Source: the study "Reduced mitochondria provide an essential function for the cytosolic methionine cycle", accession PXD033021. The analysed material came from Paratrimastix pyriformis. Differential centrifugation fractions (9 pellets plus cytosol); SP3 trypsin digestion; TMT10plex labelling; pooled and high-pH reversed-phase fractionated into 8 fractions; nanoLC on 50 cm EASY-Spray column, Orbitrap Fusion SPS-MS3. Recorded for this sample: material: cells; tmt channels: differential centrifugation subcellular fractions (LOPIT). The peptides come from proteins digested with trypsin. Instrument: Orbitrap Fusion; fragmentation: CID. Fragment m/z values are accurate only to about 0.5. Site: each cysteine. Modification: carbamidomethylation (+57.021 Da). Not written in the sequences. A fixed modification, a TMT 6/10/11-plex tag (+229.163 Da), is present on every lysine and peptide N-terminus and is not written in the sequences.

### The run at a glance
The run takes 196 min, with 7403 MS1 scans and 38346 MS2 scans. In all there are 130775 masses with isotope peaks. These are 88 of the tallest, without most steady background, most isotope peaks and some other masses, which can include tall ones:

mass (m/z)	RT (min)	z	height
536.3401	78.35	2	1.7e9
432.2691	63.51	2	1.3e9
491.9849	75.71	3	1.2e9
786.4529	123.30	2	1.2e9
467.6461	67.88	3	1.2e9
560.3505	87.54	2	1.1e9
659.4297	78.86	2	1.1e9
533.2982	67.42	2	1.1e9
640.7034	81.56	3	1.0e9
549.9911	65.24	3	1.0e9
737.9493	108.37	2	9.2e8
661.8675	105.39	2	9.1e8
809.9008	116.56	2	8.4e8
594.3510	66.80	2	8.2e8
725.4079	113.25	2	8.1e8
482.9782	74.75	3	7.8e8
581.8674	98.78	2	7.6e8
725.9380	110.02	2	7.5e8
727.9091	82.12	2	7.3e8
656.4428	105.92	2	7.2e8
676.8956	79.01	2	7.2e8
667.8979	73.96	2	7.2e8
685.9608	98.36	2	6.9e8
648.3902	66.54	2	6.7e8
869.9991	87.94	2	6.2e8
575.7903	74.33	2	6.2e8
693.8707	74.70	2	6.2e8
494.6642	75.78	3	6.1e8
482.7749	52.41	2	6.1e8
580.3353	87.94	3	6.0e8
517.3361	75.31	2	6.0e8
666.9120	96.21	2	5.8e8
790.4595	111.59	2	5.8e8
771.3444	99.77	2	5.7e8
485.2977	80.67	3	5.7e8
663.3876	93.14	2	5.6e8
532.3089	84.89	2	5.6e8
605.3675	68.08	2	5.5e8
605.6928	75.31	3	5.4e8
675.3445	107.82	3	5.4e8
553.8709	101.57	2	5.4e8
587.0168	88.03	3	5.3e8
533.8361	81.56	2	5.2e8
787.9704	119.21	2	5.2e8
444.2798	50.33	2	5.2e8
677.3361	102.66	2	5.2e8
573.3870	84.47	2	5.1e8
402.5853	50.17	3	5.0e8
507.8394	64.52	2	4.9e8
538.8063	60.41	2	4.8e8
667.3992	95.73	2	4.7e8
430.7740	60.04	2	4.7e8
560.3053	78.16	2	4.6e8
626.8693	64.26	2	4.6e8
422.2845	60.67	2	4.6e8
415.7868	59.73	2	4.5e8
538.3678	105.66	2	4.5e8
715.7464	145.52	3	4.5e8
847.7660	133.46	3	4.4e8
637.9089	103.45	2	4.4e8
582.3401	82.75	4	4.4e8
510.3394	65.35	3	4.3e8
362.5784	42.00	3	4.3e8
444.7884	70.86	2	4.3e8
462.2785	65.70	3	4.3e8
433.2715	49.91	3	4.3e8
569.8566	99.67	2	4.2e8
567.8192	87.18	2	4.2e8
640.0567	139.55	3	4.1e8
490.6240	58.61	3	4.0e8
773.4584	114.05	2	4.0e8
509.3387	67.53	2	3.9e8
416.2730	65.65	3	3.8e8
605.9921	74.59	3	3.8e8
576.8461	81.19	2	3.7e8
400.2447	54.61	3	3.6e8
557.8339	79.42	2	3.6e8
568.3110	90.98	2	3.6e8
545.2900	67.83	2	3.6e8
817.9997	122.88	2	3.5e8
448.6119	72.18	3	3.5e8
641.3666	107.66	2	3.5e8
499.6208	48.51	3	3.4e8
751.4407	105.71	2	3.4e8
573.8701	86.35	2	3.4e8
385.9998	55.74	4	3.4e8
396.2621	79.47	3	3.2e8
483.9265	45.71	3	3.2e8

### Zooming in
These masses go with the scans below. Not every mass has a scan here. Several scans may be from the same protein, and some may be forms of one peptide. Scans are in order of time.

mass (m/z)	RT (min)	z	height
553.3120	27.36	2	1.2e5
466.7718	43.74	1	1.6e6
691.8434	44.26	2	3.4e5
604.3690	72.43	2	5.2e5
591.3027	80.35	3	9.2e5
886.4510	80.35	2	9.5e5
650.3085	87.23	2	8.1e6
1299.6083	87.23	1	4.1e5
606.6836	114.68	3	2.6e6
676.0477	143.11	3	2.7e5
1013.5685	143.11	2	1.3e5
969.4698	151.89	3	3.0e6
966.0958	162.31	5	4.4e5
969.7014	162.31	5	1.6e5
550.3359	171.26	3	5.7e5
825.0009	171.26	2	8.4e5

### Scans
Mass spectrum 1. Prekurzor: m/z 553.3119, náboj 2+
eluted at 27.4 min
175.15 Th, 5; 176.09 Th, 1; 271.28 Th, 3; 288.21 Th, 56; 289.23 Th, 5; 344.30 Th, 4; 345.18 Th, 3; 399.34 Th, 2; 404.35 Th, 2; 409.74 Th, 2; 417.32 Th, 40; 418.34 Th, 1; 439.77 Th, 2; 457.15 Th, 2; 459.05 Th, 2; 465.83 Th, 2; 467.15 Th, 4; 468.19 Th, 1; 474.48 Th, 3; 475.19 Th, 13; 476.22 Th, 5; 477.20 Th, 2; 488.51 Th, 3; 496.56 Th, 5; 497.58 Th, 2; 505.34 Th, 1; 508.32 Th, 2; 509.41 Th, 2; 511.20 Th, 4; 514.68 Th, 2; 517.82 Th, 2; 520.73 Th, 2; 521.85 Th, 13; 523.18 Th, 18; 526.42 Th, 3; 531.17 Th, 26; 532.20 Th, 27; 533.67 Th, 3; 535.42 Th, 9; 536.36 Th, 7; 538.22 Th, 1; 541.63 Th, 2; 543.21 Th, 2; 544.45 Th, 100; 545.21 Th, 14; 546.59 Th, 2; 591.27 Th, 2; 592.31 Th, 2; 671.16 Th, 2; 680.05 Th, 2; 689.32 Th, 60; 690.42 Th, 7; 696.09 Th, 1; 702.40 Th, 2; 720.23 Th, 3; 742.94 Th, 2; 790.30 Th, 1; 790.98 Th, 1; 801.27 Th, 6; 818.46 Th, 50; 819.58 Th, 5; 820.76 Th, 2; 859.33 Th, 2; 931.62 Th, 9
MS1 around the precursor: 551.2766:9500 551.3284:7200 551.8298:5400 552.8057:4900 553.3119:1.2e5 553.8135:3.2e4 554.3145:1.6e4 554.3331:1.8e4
Peak annotations: 175.15 y1 +R | 288.21 y2 +I | 417.32 y3 +E | 532.20 y4 +D | 689.32 b4 | 818.46 b5 +E | 931.62 b6 +I | 271.28 y2-NH3 | 399.34 y3-H2O | 702.40 y6-H2O | 544.45 precursor-H2O(2+) | 418.34 y3 isotope | 690.42 b4 isotope | 819.58 b5 isotope
Assignment: RTSDEIR, 55%
Source protein: PUB domain-containing protein (PAPYR_6778, A0ABQ8UED5), if the peptide is right

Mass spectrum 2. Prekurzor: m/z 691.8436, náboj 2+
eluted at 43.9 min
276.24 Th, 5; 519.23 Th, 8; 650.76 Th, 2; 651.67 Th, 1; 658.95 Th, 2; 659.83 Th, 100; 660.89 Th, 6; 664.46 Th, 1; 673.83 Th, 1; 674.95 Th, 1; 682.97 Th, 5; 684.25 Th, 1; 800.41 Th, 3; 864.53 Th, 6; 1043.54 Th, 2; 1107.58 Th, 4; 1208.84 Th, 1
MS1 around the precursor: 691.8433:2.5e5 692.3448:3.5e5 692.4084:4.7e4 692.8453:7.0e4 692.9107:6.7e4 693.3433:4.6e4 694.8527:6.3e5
Peak annotations: 276.24 y2 +TR | 519.23 y4 +NE | 864.53 b6 | 1107.58 b8 +NE | 682.97 precursor-H2O(2+)
Assignment: TLM[+15.9949]SADNETR, 75%
Source protein: Eukaryotic translation initiation factor 5A (PAPYR_5314, A0ABQ8UHU4), if the peptide is right

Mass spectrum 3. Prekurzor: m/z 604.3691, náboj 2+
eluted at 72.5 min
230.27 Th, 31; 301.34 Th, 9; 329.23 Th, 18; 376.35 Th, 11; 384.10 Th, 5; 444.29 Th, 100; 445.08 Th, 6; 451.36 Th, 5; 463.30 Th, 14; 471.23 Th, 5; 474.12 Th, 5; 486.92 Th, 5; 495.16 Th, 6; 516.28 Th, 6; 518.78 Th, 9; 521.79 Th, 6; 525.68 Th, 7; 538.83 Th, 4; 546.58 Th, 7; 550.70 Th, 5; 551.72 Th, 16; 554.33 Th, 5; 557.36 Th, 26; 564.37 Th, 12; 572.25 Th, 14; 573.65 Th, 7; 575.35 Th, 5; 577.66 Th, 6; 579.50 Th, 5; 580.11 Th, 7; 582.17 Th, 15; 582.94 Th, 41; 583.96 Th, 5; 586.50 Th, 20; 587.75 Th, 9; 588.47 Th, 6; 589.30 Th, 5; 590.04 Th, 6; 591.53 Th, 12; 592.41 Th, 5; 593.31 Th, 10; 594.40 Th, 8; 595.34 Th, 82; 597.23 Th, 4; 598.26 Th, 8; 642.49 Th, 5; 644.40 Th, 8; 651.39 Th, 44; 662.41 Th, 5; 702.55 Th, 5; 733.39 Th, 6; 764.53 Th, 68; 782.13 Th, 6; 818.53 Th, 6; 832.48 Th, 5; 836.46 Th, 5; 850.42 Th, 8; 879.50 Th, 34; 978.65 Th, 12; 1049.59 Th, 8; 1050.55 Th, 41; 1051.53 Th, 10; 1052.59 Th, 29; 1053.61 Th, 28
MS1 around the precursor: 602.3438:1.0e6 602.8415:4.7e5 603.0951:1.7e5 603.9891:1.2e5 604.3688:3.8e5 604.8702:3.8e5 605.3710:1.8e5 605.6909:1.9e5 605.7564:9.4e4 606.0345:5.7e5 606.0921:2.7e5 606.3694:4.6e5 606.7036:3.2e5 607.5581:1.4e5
Peak annotations: 376.35 y1 +K | 463.30 y2 +S | 564.37 y3 +T | 651.39 y4 +S | 764.53 y5 +I | 879.50 y6 +D | 329.23 b1 +V | 444.29 b2 +D | 557.36 b3 +I | 644.40 b4 +S | 832.48 b6 +TS | 301.34 a1 | 595.34 precursor-H2O(2+)
Assignment: VDISTSK, 99%
Source protein: Eukaryotic translation initiation factor 5A (PAPYR_5314, A0ABQ8UHU4)

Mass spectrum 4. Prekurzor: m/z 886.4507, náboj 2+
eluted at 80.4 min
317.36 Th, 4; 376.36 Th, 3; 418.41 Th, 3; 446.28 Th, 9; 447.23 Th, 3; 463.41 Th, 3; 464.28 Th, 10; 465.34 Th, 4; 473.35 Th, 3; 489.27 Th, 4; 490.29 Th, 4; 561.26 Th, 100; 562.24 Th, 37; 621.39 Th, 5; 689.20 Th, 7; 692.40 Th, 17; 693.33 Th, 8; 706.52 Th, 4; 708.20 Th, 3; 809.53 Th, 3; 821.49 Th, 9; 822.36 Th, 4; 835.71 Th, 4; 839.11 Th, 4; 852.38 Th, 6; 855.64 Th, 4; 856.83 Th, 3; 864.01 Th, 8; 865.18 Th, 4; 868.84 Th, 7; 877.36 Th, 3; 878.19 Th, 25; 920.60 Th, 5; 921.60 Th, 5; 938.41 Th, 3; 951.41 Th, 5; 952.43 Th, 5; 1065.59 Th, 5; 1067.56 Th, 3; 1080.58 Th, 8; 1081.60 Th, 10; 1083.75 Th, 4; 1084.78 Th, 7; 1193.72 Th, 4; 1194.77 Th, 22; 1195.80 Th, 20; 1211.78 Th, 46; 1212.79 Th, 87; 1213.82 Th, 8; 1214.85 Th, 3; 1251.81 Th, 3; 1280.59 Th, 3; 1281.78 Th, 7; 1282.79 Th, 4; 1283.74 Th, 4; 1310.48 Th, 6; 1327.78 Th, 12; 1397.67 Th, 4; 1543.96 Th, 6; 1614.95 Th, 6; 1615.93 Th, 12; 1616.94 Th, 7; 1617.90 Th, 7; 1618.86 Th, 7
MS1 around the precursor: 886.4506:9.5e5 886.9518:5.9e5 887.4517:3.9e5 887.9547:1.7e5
Peak annotations: 376.36 y1 +K | 621.39 y3 +MN | 692.40 y4 +A | 821.49 y5 +E | 920.60 y6 +V | 1083.75 y7 +Y | 1211.78 y8 +Q | 317.36 b1 +S | 446.28 b2 +E | 561.26 b3 +N[+0.9840] | 852.38 b5 +QY | 951.41 b6 +V | 1080.58 b7 +E | 473.35 y2-NH3 | 1065.59 y7-H2O | 1193.72 y8-H2O | 1194.77 y8-NH3 | 418.41 a2 | 878.19 precursor-NH3(2+) | 447.23 b2 isotope | 562.24 b3 isotope | 693.33 y4 isotope | 822.36 y5 isotope | 1195.80 y8-NH3 isotope
Assignment: SEN[+0.9840]QYVEAMNK, 98%
Source protein: PUB domain-containing protein (PAPYR_6778, A0ABQ8UED5)

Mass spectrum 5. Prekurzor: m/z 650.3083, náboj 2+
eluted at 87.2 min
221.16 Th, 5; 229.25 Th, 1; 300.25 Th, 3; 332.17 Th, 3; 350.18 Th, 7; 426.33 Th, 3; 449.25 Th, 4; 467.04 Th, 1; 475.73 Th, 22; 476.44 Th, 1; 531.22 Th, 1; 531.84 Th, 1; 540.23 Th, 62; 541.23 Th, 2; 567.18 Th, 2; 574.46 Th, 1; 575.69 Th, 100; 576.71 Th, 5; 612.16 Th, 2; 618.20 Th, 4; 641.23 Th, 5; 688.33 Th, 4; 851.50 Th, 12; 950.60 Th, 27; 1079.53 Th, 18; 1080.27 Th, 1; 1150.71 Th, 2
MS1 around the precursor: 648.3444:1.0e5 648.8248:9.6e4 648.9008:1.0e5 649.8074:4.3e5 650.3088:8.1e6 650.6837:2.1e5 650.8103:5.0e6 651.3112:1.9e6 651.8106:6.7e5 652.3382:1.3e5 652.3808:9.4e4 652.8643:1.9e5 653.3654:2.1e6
Peak annotations: 221.16 y2 +AM | 350.18 y3 +E | 449.25 y4 +V | 612.16 y5 +Y | 688.33 b4 | 851.50 b5 +Y | 950.60 b6 +V | 1079.53 b7 +E | 1150.71 b8 +A | 332.17 y3-H2O | 641.23 precursor-H2O(2+)
Assignment: SENQYVEAM, 99%
Source protein: PUB domain-containing protein (PAPYR_6778, A0ABQ8UED5)

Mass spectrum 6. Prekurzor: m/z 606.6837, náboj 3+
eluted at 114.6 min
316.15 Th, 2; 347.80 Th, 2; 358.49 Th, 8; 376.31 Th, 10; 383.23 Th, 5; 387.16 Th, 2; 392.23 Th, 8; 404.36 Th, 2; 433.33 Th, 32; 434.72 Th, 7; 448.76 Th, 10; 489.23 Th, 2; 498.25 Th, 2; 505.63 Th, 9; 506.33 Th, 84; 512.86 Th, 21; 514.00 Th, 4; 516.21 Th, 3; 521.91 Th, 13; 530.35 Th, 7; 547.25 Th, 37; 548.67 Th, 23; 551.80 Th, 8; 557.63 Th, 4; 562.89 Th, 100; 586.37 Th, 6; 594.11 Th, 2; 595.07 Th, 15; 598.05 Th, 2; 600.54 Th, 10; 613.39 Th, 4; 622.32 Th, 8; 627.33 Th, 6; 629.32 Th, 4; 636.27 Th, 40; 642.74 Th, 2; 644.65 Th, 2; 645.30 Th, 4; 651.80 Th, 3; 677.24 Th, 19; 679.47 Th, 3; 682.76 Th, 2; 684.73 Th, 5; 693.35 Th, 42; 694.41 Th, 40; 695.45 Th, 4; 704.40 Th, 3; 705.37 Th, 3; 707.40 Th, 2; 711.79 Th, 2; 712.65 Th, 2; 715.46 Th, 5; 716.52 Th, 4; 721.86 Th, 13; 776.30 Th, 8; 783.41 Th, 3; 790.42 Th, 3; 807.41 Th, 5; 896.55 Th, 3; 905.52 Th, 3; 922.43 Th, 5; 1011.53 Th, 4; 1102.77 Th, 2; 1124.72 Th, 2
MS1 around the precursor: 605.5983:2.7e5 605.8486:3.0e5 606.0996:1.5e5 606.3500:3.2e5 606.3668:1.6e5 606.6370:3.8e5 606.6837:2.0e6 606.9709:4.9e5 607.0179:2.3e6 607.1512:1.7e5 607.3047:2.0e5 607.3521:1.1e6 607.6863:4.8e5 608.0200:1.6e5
Peak annotations: 376.31 y1 +K | 433.33 y2 +G | 547.25 y3 +N | 807.41 y5 +IF | 922.43 y6 +D | 498.25 b2 +MH | 783.41 b5 +ITA | 896.55 b6 +I | 448.76 b6(2+) | 1011.53 b7 +D | 506.33 b7(2+) | 1124.72 b8 +I | 562.89 b8(2+) | 636.27 b9(2+) +F | 693.35 b10(2+) +N | 721.86 b11(2+) +G | 530.35 y3-NH3
Assignment: MHITAIDIFNGK, 99%
Source protein: Eukaryotic translation initiation factor 5A (PAPYR_5314, A0ABQ8UHU4)

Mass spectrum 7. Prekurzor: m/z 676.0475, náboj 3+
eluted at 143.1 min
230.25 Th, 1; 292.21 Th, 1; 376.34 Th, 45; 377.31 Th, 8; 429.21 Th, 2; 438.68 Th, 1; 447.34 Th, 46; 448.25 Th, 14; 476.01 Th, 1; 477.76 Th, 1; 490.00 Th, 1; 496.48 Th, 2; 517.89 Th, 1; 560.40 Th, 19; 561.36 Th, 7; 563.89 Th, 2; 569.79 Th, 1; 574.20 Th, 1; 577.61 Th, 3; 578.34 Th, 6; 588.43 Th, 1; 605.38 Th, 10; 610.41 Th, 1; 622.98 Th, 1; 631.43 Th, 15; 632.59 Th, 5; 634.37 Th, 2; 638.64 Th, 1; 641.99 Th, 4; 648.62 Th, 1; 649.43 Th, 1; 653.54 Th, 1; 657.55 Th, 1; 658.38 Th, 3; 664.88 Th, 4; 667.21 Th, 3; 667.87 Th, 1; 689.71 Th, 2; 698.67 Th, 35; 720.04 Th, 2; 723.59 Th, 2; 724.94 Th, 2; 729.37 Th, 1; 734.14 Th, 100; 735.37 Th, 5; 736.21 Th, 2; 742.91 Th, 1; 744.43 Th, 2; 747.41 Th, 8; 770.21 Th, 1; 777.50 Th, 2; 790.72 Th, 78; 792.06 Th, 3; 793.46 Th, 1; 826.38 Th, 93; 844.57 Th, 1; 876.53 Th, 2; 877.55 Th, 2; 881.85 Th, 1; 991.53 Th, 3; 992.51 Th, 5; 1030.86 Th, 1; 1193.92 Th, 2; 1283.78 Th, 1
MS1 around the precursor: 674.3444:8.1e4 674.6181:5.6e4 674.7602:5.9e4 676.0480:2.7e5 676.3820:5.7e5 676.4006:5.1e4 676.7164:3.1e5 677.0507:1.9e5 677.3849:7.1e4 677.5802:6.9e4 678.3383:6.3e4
Peak annotations: 376.34 y1 +K | 447.34 y2 +A | 560.40 y3 +L | 631.43 y4 +A | 747.41 b5 | 991.53 b7 +ED | 641.99 b9(2+) +YQ | 698.67 b10(2+) +L | 734.14 b11(2+) +A | 790.72 b12(2+) +L | 826.38 b13(2+) +A | 724.94 b11-H2O(2+) | 561.36 y3 isotope | 632.59 y4 isotope
Assignment: FADAIEDYQLALAK, 99%
Source protein: Polypeptide N-acetylglucosaminyltransferase (PAPYR_680, A0ABQ8UU74)

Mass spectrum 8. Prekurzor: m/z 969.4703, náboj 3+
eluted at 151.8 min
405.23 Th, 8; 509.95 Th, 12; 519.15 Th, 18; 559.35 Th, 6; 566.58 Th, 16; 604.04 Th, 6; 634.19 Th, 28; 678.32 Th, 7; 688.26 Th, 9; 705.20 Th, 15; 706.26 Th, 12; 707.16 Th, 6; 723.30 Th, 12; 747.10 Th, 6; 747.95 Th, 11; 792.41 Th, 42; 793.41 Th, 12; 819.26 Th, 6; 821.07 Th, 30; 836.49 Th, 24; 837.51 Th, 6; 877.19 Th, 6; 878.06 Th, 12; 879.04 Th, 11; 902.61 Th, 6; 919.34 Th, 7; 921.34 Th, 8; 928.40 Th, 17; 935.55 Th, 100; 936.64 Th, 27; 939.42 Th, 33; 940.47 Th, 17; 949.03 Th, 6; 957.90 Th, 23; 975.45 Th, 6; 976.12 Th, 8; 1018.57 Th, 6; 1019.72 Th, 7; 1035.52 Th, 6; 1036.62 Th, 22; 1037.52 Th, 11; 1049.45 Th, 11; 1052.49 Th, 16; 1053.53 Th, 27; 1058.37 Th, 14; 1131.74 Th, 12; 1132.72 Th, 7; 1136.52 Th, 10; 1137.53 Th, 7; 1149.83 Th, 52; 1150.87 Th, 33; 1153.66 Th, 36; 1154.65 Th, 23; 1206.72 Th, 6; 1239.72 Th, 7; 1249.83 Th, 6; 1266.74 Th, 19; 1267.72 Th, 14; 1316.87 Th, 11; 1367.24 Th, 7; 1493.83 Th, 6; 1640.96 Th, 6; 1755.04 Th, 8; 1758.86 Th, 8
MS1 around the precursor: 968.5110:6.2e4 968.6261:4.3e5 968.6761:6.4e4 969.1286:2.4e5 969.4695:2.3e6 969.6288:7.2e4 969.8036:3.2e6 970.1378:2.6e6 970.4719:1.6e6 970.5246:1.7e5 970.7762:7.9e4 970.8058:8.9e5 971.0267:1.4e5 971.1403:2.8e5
Peak annotations: 405.23 y3 +ETR | 519.15 y4 +N | 634.19 y5 +D | 705.20 y6 +A | 792.41 y7 +S | 939.42 y8 +M[+15.9949] | 1052.49 y9 +L | 1153.66 y10 +T | 1266.74 y11 +L | 723.30 b4 | 836.49 b5 +L | 935.55 b6 +V | 1036.62 b7 +T | 1149.83 b8 +I | 1206.72 b9 +G | 1493.83 b12 +DDG | 1640.96 b13 +F | 821.07 b13(2+) | 928.40 b15(2+) +LT | 1058.37 b17(2+) +LM[+15.9949] | 688.26 y6-NH3 | 921.34 y8-H2O | 1035.52 y9-NH3 | 1136.52 y10-NH3 | 1018.57 b7-H2O | 1131.74 b8-H2O | 837.51 b5 isotope | 936.64 b6 isotope | 940.47 y8 isotope | 1037.52 b7 isotope | 1137.53 y10-NH3 isotope | 1150.87 b8 isotope | 1154.65 y10 isotope | 1267.72 y11 isotope
Assignment: NDYTLVTIGDDGFLTLM[+15.9949]SADNETR, 99%
Source protein: Eukaryotic translation initiation factor 5A (PAPYR_5314, A0ABQ8UHU4)

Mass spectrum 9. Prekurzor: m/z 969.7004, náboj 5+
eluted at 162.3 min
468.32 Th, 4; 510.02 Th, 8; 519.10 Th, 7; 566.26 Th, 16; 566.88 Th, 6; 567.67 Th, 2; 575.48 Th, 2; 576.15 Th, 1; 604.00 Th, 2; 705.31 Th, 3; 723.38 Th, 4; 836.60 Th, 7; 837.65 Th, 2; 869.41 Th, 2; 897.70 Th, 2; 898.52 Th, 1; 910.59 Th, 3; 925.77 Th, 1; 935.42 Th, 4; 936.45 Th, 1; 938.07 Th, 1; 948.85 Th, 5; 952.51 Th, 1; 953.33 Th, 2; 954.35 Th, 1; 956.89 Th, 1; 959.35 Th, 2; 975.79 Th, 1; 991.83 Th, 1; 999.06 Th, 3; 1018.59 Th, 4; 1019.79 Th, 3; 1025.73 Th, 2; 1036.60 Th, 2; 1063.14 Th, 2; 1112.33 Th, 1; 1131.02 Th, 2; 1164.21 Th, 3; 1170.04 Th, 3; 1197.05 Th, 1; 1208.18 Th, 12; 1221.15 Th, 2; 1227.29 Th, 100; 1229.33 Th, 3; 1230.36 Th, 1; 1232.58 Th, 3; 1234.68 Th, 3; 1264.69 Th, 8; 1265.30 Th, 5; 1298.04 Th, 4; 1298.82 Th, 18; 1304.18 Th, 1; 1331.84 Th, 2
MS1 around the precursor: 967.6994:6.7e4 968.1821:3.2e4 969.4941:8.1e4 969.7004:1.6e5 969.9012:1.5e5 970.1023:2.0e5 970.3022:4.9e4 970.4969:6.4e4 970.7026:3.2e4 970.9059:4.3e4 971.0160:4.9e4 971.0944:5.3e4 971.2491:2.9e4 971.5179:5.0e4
Peak annotations: 959.35 y23(3+) | 723.38 b4 | 836.60 b5 +L | 935.42 b6 +V | 705.31 b4-H2O | 1018.59 b7-H2O | 566.26 b8-H2O(2+) | 837.65 b5 isotope | 936.45 b6 isotope
Assignment: NDYTLVTIGDDGFLTLM[+15.9949]SADNETREDLKLPEGELADQIR picked at isotope +2, 55%
Source protein: Eukaryotic translation initiation factor 5A (PAPYR_5314, A0ABQ8UHU4), if the peptide is right

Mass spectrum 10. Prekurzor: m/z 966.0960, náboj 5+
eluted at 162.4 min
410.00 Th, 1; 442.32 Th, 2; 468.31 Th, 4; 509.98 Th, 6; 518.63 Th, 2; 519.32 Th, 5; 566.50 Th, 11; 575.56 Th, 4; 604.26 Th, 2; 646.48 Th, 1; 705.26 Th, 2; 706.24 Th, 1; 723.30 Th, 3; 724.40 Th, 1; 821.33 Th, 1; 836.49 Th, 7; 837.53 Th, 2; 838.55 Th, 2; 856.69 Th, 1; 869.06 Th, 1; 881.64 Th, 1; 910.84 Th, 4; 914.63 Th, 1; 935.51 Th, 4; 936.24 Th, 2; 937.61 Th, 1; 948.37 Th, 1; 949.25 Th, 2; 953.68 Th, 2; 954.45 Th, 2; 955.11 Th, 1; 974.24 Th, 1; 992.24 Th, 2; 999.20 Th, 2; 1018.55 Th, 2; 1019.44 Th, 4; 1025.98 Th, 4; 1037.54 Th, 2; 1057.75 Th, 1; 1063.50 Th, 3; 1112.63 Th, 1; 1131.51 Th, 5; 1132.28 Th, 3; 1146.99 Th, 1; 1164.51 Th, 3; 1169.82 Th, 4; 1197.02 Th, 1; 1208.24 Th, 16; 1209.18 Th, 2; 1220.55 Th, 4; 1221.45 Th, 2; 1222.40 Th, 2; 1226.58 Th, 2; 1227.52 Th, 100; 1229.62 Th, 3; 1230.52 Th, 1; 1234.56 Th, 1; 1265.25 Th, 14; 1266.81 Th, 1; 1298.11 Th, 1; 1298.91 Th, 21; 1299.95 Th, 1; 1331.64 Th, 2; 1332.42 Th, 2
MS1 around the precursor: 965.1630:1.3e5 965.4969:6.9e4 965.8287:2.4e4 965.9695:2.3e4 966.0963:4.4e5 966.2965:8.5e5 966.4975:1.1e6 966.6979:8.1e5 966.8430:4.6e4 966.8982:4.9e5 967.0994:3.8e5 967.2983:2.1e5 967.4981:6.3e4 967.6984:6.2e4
Compared with scan 8, this peptide measures about 1920.05 Da heavier. Recurring here: scan 8's b4, b5 and b6.
Peak annotations: 723.30 b4 | 836.49 b5 +L | 935.51 b6 +V | 705.26 b4-H2O | 1018.55 b7-H2O | 566.50 b8-H2O(2+) | 1298.91 b22-H2O(2+) | 706.24 b4-H2O isotope | 724.40 b4 isotope | 837.53 b5 isotope
Assignment: NDYTLVTIGDDGFLTLMSADNETREDLKLPEGELADQIR, 60%
Source protein: Eukaryotic translation initiation factor 5A (PAPYR_5314, A0ABQ8UHU4), if the peptide is right

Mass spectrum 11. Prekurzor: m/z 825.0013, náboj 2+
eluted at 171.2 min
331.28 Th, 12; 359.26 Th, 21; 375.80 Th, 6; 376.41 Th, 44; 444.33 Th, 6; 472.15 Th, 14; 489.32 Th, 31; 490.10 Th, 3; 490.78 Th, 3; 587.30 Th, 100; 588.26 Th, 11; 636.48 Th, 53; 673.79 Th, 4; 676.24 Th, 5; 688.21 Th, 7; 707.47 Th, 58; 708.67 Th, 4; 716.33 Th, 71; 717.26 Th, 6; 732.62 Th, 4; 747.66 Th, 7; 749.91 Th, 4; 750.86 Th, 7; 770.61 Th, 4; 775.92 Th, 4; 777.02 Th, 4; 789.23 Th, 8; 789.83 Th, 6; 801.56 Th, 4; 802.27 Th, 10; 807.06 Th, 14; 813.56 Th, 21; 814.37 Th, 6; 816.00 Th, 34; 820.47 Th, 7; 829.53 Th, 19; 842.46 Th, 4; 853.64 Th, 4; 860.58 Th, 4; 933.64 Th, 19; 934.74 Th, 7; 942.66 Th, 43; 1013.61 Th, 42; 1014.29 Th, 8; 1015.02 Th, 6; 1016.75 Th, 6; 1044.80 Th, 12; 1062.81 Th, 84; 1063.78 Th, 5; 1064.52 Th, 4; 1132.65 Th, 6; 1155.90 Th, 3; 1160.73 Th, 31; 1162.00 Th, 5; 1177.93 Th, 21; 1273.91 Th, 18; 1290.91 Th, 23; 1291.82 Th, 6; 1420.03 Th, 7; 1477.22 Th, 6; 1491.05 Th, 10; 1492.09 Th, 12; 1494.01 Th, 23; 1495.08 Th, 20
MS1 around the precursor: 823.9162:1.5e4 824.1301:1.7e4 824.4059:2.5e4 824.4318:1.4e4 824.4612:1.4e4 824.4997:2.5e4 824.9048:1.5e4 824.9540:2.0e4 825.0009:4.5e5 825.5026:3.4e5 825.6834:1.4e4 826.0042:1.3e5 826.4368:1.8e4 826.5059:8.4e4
Peak annotations: 376.41 y1 +K | 489.32 y2 +L | 636.48 y3 +F | 707.47 y4 +A | 820.47 y5 +L | 933.64 y6 +I | 1062.81 y7 +E | 1177.93 y8 +D | 1290.91 y9 +L | 359.26 b1 +E | 472.15 b2 +L | 587.30 b3 +D | 716.33 b4 +E | 829.53 b5 +I | 942.66 b6 +L | 1013.61 b7 +A | 1160.73 b8 +F | 1044.80 y7-H2O | 331.28 a1 | 444.33 a2 | 801.56 a5 | 1132.65 a8 | 1273.91 b9 or y9-NH3 | 816.00 precursor-H2O(2+) | 588.26 b3 isotope | 708.67 y4 isotope | 717.26 b4 isotope | 934.74 y6 isotope | 1063.78 y7 isotope | 1291.82 y9 isotope
Assignment: ELDEILAFLK, 99%
Source protein: PUB domain-containing protein (PAPYR_6778, A0ABQ8UED5)

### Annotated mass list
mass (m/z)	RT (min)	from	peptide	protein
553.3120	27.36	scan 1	RTSDEIR (uncertain)	PUB domain-containing protein (A0ABQ8UED5), if the peptide is right
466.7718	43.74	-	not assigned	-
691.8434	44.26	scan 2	TLM[+15.9949]SADNETR (uncertain)	Eukaryotic translation initiation factor 5A (A0ABQ8UHU4), if the peptide is right
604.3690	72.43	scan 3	VDISTSK	Eukaryotic translation initiation factor 5A (A0ABQ8UHU4)
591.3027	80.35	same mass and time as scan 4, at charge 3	SEN[+0.9840]QYVEAMNK	PUB domain-containing protein (A0ABQ8UED5)
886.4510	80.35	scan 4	SEN[+0.9840]QYVEAMNK	PUB domain-containing protein (A0ABQ8UED5)
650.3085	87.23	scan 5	SENQYVEAM	PUB domain-containing protein (A0ABQ8UED5)
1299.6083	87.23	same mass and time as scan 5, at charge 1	SENQYVEAM	PUB domain-containing protein (A0ABQ8UED5)
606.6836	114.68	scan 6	MHITAIDIFNGK	Eukaryotic translation initiation factor 5A (A0ABQ8UHU4)
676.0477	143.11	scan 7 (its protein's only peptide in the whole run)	FADAIEDYQLALAK	Polypeptide N-acetylglucosaminyltransferase (A0ABQ8UU74) (rests on one peptide)
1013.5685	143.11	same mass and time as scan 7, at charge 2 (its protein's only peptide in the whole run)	FADAIEDYQLALAK	Polypeptide N-acetylglucosaminyltransferase (A0ABQ8UU74) (rests on one peptide)
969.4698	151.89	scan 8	NDYTLVTIGDDGFLTLM[+15.9949]SADNETR	Eukaryotic translation initiation factor 5A (A0ABQ8UHU4)
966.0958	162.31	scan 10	NDYTLVTIGDDGFLTLMSADNETREDLKLPEGELADQIR (uncertain)	Eukaryotic translation initiation factor 5A (A0ABQ8UHU4), if the peptide is right
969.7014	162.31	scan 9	NDYTLVTIGDDGFLTLM[+15.9949]SADNETREDLKLPEGELADQIR picked at isotope +2 (uncertain)	Eukaryotic translation initiation factor 5A (A0ABQ8UHU4), if the peptide is right
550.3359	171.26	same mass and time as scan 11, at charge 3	ELDEILAFLK	PUB domain-containing protein (A0ABQ8UED5)
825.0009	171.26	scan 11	ELDEILAFLK	PUB domain-containing protein (A0ABQ8UED5)

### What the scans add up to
- Scans 3, 6 and 8: 3 peptides of Eukaryotic translation initiation factor 5A (PAPYR_5314, A0ABQ8UHU4). These scans cover residues 44-50, 59-70 and 90-113 of its 161 residues. Scans 2, 9 and 10 may belong here too.
- Scans 4, 5 and 11: 3 peptides of PUB domain-containing protein (PAPYR_6778, A0ABQ8UED5). These scans cover residues 12-22 and 186-195 of its 296 residues. Scan 1 may belong here too.